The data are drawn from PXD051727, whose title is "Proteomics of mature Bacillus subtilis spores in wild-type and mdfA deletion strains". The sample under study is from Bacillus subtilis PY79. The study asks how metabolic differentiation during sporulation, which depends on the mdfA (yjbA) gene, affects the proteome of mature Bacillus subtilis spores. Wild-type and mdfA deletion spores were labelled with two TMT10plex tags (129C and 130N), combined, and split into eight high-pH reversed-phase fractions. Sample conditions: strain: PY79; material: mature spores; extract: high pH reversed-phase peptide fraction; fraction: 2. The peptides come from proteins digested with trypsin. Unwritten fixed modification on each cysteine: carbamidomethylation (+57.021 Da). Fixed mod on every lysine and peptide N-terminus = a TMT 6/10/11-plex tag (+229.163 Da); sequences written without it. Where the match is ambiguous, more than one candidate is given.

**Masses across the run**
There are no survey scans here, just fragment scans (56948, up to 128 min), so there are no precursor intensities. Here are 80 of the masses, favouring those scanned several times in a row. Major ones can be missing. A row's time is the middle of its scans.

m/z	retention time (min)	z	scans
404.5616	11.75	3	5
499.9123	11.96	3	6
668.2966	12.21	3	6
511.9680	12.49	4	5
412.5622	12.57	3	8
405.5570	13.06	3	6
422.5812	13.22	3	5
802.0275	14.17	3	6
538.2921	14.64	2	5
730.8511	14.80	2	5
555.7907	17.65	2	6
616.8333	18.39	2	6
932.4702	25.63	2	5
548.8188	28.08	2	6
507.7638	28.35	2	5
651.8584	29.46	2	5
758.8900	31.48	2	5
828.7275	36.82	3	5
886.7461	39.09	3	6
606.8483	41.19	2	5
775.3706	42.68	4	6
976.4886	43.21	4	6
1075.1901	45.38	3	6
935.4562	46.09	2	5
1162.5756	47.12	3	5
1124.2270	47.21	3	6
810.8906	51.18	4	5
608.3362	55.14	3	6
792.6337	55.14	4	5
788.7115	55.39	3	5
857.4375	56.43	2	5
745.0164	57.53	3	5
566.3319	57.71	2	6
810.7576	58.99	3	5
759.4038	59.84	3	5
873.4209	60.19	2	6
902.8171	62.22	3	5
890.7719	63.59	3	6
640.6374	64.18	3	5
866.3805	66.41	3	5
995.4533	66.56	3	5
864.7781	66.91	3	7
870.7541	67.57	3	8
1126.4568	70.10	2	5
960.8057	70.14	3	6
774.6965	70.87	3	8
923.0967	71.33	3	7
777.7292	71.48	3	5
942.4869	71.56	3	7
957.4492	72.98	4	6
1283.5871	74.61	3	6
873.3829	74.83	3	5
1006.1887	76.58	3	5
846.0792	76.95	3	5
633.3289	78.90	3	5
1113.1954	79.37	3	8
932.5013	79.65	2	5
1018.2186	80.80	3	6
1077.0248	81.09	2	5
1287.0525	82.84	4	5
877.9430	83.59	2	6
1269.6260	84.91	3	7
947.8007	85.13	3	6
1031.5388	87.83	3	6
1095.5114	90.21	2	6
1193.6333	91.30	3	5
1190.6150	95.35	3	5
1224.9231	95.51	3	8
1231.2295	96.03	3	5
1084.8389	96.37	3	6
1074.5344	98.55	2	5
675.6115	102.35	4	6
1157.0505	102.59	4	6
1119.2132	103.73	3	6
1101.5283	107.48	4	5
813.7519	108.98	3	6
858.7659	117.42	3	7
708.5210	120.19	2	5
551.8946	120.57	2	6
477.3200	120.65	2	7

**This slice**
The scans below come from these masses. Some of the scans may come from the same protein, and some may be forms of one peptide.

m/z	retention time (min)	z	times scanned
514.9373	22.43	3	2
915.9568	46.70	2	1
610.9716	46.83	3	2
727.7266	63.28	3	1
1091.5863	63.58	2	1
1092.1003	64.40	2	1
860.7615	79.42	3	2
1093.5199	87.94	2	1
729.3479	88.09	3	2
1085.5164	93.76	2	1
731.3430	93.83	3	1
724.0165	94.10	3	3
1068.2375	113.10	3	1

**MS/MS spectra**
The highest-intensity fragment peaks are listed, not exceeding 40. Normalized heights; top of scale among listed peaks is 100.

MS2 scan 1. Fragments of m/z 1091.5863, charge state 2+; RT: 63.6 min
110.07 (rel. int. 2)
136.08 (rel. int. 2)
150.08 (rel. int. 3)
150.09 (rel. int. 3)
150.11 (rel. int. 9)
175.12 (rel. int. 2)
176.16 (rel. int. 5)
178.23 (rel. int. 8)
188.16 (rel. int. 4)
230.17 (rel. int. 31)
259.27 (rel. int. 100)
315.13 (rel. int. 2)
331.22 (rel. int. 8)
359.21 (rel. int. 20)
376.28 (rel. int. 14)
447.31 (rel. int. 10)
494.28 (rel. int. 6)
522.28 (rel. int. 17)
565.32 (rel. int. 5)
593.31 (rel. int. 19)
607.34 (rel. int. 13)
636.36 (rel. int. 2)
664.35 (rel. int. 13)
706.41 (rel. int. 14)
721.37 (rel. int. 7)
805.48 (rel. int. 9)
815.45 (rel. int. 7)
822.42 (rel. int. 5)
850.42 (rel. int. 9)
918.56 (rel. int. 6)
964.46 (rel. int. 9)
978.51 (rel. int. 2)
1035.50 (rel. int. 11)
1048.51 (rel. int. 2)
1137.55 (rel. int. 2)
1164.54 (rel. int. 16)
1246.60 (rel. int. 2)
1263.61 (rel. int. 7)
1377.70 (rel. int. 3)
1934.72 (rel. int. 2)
Peak identities:
Imm-Y: 136.08
tag ion: 230.17
ENA internal: 315.13
a1: 331.22
b1: 359.21
y1: 376.28
y2: 447.31
a2: 494.28
b2: 522.28
a3: 565.32
b3: 593.31
y3: 607.34
a4: 636.36
b4: 664.35
y4: 706.41
b5: 721.37
y5: 805.48
a6: 822.42
b6: 850.42
y6: 918.56
b7: 964.46
b8: 1035.50
b9: 1164.54
b10: 1263.61
Putative peptide: EYAAGENAEVIVVCAK with an M+1 precursor
P(correct): 99%
From: Ribosome-binding ATPase YchF (ychF, P37518)

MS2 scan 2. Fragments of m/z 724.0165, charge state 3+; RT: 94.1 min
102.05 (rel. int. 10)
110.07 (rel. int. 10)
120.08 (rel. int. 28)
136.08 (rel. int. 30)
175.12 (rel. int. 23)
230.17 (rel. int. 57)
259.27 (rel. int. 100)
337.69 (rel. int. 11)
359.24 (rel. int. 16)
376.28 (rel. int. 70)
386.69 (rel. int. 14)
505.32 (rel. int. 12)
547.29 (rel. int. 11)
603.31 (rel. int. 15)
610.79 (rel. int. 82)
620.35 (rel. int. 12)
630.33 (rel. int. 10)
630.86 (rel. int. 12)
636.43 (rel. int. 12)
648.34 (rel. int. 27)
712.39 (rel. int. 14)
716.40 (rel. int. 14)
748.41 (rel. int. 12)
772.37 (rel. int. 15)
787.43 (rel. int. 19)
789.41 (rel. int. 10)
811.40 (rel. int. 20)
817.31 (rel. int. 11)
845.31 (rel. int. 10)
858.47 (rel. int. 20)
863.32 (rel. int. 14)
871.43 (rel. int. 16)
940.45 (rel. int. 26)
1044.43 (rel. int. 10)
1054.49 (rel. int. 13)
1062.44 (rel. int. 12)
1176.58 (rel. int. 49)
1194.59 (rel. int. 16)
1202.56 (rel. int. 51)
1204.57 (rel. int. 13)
Peak identities:
Imm-E: 102.05
Imm-Y: 136.08
y1: 175.12
tag ion: 230.17
y3: 359.24
b2: 547.29
y5: 603.31
a3: 620.35
b3-H2O: 630.33
b3: 648.34
y6: 716.40
y7: 787.43
b4: 811.40
y8: 858.47
b5: 940.45
b6: 1054.49
Putative peptide: MWTYENEEAAIEDALR
P(correct): 99%
From: Leucine dehydrogenase (yqiT, P54531)

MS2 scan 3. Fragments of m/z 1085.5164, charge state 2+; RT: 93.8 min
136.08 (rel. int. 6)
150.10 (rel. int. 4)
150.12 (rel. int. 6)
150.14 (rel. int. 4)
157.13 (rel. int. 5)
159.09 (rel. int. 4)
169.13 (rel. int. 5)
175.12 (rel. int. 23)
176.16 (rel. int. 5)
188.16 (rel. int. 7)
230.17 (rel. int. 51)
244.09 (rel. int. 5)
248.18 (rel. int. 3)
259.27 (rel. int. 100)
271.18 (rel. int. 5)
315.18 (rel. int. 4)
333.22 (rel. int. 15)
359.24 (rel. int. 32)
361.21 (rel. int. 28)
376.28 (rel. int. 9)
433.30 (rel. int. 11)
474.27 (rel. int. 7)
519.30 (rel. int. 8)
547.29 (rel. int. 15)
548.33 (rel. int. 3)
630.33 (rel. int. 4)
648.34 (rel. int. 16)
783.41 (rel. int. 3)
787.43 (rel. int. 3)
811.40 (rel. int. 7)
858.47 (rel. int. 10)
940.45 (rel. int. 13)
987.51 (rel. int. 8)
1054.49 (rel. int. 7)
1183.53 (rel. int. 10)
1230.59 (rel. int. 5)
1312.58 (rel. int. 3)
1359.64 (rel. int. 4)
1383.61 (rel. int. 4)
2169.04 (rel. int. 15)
Same neutral mass as scan 2, in a different charge state and at about the same time. Recurring here: that scan's b3, b4, b5, b6, y1, y3, y7 and y8.
Peak identities:
Imm-Y: 136.08
Imm-W: 159.09
y1: 175.12
tag ion: 230.17
EN internal: 244.09
y2-NH3: 271.18
a1: 333.22
y3: 359.24
b1: 361.21
y4: 474.27
a2: 519.30
b2: 547.29
b3-H2O: 630.33
b3: 648.34
a4: 783.41
y7: 787.43
b4: 811.40
y8: 858.47
b5: 940.45
y9: 987.51
b6: 1054.49
b7: 1183.53
y11: 1230.59
b8: 1312.58
y12: 1359.64
b9: 1383.61
Putative peptide: MWTYENEEAAIEDALR
P(correct): 99%
From: Leucine dehydrogenase (yqiT, P54531)

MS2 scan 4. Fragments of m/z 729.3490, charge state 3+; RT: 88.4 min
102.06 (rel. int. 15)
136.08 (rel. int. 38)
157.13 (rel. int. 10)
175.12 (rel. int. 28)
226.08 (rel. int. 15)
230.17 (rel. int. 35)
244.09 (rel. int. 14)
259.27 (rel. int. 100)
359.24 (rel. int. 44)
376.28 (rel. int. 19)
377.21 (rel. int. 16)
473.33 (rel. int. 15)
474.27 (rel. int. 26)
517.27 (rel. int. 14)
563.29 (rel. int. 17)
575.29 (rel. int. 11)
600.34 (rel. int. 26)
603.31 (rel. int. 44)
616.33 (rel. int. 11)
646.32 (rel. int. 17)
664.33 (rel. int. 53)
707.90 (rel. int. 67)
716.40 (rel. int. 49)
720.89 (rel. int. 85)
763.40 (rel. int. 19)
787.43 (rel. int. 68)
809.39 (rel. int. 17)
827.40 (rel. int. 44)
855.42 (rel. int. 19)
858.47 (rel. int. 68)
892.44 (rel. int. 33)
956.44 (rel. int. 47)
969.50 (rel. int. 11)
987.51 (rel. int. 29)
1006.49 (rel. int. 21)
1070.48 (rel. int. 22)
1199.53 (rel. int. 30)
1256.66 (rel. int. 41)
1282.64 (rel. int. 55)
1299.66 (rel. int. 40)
Relative to scan 2, the neutral mass is about 16.00 Da heavier. The peaks in common include that scan's y1, y3, y5, y6, y7 and y8. Shifted by that mass: that scan's b2 to 563.29, b3 to 664.33, b4 to 827.40, b5 to 956.44, b6 to 1070.48.
Peak identities:
Imm-E: 102.06
Imm-Y: 136.08
y1: 175.12
EN-H2O internal: 226.08
tag ion: 230.17
EN internal: 244.09
y3: 359.24
b1: 377.21
y4: 474.27
b2: 563.29
b3-CH4SO: 600.34
y5: 603.31
b3-H2O: 646.32
b3: 664.33
y6: 716.40
b4-CH4SO: 763.40
y7: 787.43
b4-H2O: 809.39
b4: 827.40
y8: 858.47
b5-CH4SO: 892.44
b5: 956.44
y9-H2O: 969.50
y9: 987.51
b6-CH4SO: 1006.49
b6: 1070.48
b7: 1199.53
Putative peptide: M(ox)WTYENEEAAIEDALR
P(correct): 99%
From: Leucine dehydrogenase (yqiT, P54531)

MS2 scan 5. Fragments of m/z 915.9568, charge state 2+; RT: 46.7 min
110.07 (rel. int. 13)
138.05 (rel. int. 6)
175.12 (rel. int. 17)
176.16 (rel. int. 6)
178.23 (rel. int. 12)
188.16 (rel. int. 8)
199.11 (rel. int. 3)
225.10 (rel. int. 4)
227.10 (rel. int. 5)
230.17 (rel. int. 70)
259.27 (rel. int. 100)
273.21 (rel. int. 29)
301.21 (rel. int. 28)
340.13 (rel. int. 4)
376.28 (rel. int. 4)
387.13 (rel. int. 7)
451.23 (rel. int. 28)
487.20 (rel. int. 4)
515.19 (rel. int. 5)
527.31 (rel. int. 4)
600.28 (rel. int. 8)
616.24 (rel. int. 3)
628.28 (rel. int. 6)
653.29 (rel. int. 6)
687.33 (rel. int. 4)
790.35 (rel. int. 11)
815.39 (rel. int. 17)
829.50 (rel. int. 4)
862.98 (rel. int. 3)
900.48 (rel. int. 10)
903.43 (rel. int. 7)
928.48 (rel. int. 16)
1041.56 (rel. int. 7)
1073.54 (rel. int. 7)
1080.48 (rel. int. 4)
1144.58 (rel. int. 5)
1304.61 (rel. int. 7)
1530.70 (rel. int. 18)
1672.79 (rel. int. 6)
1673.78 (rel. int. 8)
Peak identities:
Imm-H: 110.07
y1: 175.12
PE-CO internal: 199.11
HS internal: 225.10
PE internal: 227.10
tag ion: 230.17
a1: 273.21
b1: 301.21
HSD internal: 340.13
PEC internal: 387.13
y3: 451.23
HSDF internal: 487.20
PECAG internal: 515.19
b3: 527.31
PECAGI internal: 628.28
y5: 653.29
b4: 687.33
y6: 790.35
b6: 815.39
a7: 900.48
y7: 903.43
b7: 928.48
b8: 1041.56
y9: 1073.54
y10: 1144.58
y11: 1304.61
y13: 1530.70
Putative peptide: APECAGIIHSDFER
P(correct): 99%
From: Ribosome-binding ATPase YchF (ychF, P37518)

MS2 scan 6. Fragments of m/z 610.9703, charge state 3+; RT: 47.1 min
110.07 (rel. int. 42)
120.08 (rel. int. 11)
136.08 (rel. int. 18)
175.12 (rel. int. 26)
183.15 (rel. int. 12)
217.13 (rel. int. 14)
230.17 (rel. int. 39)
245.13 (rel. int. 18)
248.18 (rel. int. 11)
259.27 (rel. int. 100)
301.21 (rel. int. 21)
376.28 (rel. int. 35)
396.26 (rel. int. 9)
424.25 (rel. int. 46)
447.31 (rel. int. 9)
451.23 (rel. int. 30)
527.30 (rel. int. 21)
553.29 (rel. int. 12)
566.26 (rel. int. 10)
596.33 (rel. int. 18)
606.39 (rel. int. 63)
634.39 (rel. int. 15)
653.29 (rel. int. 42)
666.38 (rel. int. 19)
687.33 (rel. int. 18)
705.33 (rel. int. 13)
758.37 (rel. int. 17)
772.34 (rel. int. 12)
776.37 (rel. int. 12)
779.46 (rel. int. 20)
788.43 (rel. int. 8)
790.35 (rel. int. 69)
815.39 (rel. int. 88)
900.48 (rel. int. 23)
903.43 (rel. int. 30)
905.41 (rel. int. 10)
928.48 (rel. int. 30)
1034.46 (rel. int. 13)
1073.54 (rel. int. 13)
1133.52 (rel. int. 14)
Same neutral mass as scan 5, at another charge and at about the same time. Recurring here: scan 5's b6, b7, y1, y3, y5, y6, y7 and y9.
Peak identities:
Imm-H: 110.07
Imm-F: 120.08
y1: 175.12
tag ion: 230.17
b1: 301.21
y3: 451.23
b3: 527.30
y4: 566.26
y5: 653.29
b4: 687.33
b5: 758.37
y6-H2O: 772.34
y6: 790.35
b6: 815.39
a7: 900.48
y7: 903.43
b7: 928.48
y9: 1073.54
Putative peptide: APECAGIIHSDFER
P(correct): 99%
From: Ribosome-binding ATPase YchF (ychF, P37518)

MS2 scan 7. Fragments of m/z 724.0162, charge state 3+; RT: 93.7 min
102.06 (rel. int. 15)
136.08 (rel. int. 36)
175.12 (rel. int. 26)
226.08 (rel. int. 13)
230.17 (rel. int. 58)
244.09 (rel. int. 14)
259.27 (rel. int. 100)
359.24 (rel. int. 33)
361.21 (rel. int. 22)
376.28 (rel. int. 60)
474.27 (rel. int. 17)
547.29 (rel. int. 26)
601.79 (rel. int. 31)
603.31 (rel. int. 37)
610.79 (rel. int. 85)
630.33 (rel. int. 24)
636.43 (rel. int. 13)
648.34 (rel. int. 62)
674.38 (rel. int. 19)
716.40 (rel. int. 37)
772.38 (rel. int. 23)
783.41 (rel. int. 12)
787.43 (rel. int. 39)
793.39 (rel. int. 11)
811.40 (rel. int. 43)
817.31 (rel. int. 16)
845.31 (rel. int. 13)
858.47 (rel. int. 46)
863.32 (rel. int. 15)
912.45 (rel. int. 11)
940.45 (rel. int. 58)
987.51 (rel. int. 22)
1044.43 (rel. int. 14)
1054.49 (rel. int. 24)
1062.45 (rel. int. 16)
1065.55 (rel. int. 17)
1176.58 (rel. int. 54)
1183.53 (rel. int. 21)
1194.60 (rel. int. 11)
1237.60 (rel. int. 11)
The same precursor as scan 2 and at about the same time. Recurring here: that scan's b5, b6, y1, y3, y5, y6, y7 and y8.
Peak identities:
Imm-E: 102.06
Imm-Y: 136.08
y1: 175.12
EN-H2O internal: 226.08
tag ion: 230.17
EN internal: 244.09
y3: 359.24
b1: 361.21
y4: 474.27
b2: 547.29
y5: 603.31
b3-H2O: 630.33
b3: 648.34
y6: 716.40
a4: 783.41
y7: 787.43
b4-H2O: 793.39
b4: 811.40
y8: 858.47
a5: 912.45
b5: 940.45
y9: 987.51
b6: 1054.49
b7: 1183.53
Putative peptide: MWTYENEEAAIEDALR
P(correct): 99%
From: Leucine dehydrogenase (yqiT, P54531)

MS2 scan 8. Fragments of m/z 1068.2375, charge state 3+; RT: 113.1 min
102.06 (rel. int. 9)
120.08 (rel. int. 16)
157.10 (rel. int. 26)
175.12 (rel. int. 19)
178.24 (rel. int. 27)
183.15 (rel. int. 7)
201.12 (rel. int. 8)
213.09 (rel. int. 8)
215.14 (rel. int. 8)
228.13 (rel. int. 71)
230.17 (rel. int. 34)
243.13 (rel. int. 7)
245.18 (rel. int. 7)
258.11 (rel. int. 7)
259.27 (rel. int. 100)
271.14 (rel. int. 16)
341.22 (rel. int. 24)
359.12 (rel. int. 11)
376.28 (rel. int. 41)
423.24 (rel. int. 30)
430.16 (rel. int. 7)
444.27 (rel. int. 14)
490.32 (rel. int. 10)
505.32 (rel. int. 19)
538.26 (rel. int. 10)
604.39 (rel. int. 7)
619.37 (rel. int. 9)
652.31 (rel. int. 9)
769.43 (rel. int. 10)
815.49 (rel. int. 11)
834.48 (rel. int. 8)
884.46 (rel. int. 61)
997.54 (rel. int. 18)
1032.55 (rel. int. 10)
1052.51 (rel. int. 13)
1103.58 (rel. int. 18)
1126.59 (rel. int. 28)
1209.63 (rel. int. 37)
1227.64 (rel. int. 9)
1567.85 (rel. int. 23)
Peak identities:
Imm-E: 102.06
tag ion: 230.17
INL internal: 341.22
y1: 376.28
b2: 444.27
y2: 505.32
y3: 604.39
b5: 769.43
y5: 834.48
b6: 884.46
b7: 997.54
y7-CH4SO: 1032.55
y8-CH4SO: 1103.58
b8: 1126.59
b9-H2O: 1209.63
b9: 1227.64
b12: 1567.85
Putative peptide: VDPIDDIETINLELILADM(ox)ETVEK
P(correct): 90%
From: Ribosome-binding ATPase YchF (ychF, P37518)

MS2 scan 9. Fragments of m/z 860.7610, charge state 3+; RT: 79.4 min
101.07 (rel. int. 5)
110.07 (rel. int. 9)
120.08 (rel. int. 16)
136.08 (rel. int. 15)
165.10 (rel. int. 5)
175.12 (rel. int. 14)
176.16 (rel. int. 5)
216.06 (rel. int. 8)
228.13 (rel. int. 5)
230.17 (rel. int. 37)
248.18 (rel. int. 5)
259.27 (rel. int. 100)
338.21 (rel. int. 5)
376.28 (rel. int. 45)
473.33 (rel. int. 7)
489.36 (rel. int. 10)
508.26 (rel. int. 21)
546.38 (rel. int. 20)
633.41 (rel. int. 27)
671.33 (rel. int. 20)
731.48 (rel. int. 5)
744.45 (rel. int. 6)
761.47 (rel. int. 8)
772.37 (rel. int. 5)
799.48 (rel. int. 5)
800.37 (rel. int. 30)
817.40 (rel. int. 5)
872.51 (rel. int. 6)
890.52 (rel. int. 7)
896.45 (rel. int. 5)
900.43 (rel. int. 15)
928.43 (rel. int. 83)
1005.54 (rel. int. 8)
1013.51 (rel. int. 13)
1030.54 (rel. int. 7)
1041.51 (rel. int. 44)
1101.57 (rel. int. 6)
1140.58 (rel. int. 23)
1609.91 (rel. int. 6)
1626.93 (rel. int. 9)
Peak identities:
Imm-Q: 101.07
Imm-F: 120.08
Imm-Y: 136.08
tag ion: 230.17
y1: 376.28
y2: 489.36
b2: 508.26
y3: 546.38
y4: 633.41
b3: 671.33
y5-NH3: 744.45
y5: 761.47
a4: 772.37
b4: 800.37
y6-H2O: 872.51
y6: 890.52
a5: 900.43
b5: 928.43
y7: 1005.54
a6: 1013.51
b6: 1041.51
b7: 1140.58
Putative peptide: YDYEQLVFCQDEQSGLK
P(correct): 99%
From: Leucine dehydrogenase (yqiT, P54531)

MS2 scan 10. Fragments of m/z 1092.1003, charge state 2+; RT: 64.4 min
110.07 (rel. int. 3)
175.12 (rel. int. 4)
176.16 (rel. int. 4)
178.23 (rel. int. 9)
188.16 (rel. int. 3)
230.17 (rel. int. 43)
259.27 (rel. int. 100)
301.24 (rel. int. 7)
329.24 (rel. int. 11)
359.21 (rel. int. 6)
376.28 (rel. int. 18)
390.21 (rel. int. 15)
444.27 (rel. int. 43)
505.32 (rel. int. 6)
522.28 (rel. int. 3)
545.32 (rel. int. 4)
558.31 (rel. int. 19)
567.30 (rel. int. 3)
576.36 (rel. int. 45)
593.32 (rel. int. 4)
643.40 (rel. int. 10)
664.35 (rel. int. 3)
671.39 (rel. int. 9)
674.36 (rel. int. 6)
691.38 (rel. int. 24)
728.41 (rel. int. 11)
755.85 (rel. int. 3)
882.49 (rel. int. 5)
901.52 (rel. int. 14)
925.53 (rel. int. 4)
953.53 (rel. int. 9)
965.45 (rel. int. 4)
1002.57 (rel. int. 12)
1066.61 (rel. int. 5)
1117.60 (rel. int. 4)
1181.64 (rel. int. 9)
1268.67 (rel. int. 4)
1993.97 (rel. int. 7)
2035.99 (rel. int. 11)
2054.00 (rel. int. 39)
Peak identities:
tag ion: 230.17
b1: 359.21
y1: 376.28
b2: 522.28
b3: 593.32
b4: 664.35
Putative peptide: EYAAGENAEVIVVCAK with an M+2 precursor
P(correct): 20%
Runners-up: EYAAGEN(deam)AEVIVVCAK with an M+1 precursor (prob. 15%)
From: Ribosome-binding ATPase YchF (ychF, P37518), if the peptide is right

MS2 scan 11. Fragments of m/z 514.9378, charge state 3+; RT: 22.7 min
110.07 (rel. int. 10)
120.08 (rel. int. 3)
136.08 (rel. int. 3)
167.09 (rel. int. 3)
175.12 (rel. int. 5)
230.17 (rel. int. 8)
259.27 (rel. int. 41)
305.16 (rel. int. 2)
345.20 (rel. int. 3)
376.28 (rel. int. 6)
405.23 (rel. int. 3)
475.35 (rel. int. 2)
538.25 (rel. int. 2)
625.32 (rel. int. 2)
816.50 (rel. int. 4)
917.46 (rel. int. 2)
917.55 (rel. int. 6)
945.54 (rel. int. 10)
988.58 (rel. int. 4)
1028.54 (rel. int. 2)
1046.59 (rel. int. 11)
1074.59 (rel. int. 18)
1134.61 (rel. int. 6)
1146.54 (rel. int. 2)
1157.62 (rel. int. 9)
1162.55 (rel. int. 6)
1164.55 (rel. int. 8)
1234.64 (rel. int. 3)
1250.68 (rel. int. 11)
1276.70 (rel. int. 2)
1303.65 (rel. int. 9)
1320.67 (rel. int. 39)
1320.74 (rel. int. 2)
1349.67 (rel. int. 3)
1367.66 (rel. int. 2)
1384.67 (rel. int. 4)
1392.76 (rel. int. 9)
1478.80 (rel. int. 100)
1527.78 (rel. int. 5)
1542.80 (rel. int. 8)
Peak identities:
Imm-F: 120.08
y1: 175.12
tag ion: 230.17
y2-NH3: 305.16
b1: 345.20
y3-CH4SO: 405.23
b3: 816.50
a4: 917.55
b4: 945.54
a5: 1046.59
b5: 1074.59
y7-CH4SO: 1134.61
b6-CH4SO: 1157.62
parent: 1542.80
Putative peptide: DKNEEM(ox)FR
P(correct): 90%
From: Leucine dehydrogenase (yqiT, P54531)

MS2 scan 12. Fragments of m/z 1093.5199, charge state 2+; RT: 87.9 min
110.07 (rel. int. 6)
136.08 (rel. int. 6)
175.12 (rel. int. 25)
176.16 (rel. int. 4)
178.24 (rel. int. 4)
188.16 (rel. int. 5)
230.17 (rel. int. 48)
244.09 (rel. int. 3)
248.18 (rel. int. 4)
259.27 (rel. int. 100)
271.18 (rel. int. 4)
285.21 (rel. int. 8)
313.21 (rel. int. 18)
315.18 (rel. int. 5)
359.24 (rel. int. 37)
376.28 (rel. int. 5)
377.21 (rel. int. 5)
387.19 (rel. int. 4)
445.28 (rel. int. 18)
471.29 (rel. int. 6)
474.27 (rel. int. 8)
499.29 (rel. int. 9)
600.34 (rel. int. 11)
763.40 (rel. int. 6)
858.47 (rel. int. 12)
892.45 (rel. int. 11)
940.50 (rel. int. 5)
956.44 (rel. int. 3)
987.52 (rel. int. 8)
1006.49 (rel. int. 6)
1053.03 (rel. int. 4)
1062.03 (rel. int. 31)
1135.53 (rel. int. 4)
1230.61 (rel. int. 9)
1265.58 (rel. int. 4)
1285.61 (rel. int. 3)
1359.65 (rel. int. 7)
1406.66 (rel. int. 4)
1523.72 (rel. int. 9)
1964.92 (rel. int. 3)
The same neutral mass as scan 4, at another charge and at about the same time. The peaks in common include that scan's b1, b5, y1, y3, y4, y8 and y9.
Peak identities:
Imm-Y: 136.08
y1: 175.12
tag ion: 230.17
y2-NH3: 271.18
y3: 359.24
b1: 377.21
y4: 474.27
b2-CH4SO: 499.29
b3-CH4SO: 600.34
b4-CH4SO: 763.40
y8: 858.47
b5-CH4SO: 892.45
b5: 956.44
y9: 987.52
b6-CH4SO: 1006.49
b7-CH4SO: 1135.53
y11: 1230.61
y12: 1359.65
b10-CH4SO: 1406.66
Putative peptide: M(ox)WTYENEEAAIEDALR
P(correct): 99%
From: Leucine dehydrogenase (yqiT, P54531)

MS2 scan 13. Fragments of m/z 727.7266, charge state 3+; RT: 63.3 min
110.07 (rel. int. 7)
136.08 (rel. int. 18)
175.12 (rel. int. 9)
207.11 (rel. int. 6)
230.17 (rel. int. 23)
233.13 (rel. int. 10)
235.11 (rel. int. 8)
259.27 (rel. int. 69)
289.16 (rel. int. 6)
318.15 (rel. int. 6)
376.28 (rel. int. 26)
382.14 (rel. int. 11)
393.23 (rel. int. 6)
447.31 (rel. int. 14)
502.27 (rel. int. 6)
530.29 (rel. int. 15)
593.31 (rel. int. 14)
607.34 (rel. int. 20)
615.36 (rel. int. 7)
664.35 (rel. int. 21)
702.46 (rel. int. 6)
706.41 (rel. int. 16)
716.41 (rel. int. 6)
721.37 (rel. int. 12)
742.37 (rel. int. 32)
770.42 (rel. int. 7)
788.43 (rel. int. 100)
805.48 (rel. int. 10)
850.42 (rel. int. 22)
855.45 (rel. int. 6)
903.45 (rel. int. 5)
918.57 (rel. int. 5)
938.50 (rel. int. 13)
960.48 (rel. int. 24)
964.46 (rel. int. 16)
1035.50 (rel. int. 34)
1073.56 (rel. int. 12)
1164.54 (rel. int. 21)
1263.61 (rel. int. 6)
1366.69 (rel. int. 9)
Peak identities:
Imm-Y: 136.08
tag ion: 230.17
y1: 376.28
y2: 447.31
y13^3+: 530.29
b3: 593.31
y3: 607.34
b4: 664.35
y4: 706.41
b5: 721.37
y5: 805.48
b6: 850.42
y6: 918.57
b7: 964.46
b8: 1035.50
b9: 1164.54
b10: 1263.61
Putative peptide: EYAAGENAEVIVVCAK
P(correct): 98%
From: Ribosome-binding ATPase YchF (ychF, P37518)

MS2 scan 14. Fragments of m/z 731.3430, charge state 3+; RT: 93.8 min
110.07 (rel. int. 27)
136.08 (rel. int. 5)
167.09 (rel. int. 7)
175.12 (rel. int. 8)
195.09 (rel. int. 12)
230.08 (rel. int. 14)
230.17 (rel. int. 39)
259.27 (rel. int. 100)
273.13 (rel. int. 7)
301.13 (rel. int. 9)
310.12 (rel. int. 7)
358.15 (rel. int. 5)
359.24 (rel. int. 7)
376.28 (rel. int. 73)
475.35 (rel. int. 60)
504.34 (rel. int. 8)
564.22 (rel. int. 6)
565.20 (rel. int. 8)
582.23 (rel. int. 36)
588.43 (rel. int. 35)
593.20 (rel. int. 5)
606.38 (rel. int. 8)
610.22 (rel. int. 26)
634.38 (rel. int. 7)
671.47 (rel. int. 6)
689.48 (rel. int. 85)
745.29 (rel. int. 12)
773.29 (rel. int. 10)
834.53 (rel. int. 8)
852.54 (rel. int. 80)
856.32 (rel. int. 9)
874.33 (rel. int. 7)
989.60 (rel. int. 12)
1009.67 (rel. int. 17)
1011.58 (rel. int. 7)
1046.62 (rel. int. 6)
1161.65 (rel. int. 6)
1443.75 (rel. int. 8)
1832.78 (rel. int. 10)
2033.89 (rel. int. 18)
Peak identities: none
Putative peptide: unassigned

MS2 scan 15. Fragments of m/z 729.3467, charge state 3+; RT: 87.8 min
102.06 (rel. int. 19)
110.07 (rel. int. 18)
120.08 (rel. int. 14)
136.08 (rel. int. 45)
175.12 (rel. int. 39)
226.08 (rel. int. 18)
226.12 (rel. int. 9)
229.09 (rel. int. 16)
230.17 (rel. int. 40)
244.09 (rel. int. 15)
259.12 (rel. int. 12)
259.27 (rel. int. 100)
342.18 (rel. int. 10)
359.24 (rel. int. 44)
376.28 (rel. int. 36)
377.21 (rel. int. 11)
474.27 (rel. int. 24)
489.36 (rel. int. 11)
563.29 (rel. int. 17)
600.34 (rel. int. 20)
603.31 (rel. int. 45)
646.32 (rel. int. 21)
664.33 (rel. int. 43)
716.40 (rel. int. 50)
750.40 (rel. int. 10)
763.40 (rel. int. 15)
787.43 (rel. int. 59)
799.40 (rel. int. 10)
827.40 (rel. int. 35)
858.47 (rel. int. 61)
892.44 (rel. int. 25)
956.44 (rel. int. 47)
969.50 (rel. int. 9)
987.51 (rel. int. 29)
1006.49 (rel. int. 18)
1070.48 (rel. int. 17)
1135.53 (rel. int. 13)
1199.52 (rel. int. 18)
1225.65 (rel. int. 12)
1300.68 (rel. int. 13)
The same precursor as scan 4. The peaks in common include that scan's y1, y3, y4, y5, y6, y7, y8 and y9.
Peak identities:
Imm-E: 102.06
Imm-Y: 136.08
y1: 175.12
EN-H2O internal: 226.08
tag ion: 230.17
EN internal: 244.09
y3: 359.24
b1: 377.21
y4: 474.27
b2: 563.29
b3-CH4SO: 600.34
y5: 603.31
b3-H2O: 646.32
b3: 664.33
y6: 716.40
b4-CH4SO: 763.40
y7: 787.43
a4: 799.40
b4: 827.40
y8: 858.47
b5-CH4SO: 892.44
b5: 956.44
y9-H2O: 969.50
y9: 987.51
b6-CH4SO: 1006.49
b6: 1070.48
b7-CH4SO: 1135.53
b7: 1199.52
Putative peptide: M(ox)WTYENEEAAIEDALR
P(correct): 99%
From: Leucine dehydrogenase (yqiT, P54531)

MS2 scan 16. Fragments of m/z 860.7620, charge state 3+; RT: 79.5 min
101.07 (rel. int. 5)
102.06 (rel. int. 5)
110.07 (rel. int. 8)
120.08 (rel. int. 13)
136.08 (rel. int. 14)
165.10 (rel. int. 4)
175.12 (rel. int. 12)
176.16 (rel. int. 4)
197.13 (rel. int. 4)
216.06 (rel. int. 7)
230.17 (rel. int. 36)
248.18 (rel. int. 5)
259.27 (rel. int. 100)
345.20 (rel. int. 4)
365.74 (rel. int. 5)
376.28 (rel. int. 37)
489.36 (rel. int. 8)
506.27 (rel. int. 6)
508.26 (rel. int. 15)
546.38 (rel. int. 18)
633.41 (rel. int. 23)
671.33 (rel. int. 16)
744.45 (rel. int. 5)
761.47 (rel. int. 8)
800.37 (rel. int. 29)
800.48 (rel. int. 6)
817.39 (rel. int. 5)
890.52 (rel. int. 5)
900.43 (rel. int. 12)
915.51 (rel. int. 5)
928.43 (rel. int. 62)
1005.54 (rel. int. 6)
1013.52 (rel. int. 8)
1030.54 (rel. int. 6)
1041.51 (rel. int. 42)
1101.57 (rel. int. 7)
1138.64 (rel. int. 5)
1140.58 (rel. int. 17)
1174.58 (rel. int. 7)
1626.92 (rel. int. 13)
Same precursor as scan 9 and at about the same time. Recurring here: that scan's b7, y1, y2, y3, y4, y5, y6 and y7.
Peak identities:
Imm-Q: 101.07
Imm-E: 102.06
Imm-F: 120.08
Imm-Y: 136.08
tag ion: 230.17
y1: 376.28
y2: 489.36
b2: 508.26
y3: 546.38
y4: 633.41
b3: 671.33
y5-NH3: 744.45
y5: 761.47
b4: 800.37
y6: 890.52
a5: 900.43
b5: 928.43
y7: 1005.54
a6: 1013.52
b6: 1041.51
b7: 1140.58
Putative peptide: YDYEQLVFCQDEQSGLK
P(correct): 99%
From: Leucine dehydrogenase (yqiT, P54531)

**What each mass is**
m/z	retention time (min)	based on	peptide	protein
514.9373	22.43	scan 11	DKNEEM(ox)FR	yqiT
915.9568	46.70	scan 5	APECAGIIHSDFER	ychF
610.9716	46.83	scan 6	APECAGIIHSDFER	ychF
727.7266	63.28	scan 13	EYAAGENAEVIVVCAK	ychF
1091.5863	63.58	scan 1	EYAAGENAEVIVVCAK with an M+1 precursor	ychF
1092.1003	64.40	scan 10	EYAAGENAEVIVVCAK with an M+2 precursor (only a guess)	ychF, if the peptide is right
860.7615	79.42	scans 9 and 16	YDYEQLVFCQDEQSGLK	yqiT
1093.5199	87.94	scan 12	M(ox)WTYENEEAAIEDALR	yqiT
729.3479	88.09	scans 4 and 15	M(ox)WTYENEEAAIEDALR	yqiT
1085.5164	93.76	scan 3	MWTYENEEAAIEDALR	yqiT
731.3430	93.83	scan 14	not assigned	-
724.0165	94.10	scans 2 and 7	MWTYENEEAAIEDALR	yqiT
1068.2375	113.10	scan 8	VDPIDDIETINLELILADM(ox)ETVEK	ychF

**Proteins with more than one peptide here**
- Scans 1, 5, 6, 8 and 13: 3 peptides of Ribosome-binding ATPase YchF (ychF, P37518). These scans cover residues 119-142, 227-242 and 304-317 of its 366 residues. Scan 10 may belong here too.
- Scans 2, 3, 4, 7, 9, 11, 12, 15 and 16: 3 peptides of Leucine dehydrogenase (yqiT, P54531). These scans cover residues 10-26, 45-60 and 90-97 of its 364 residues.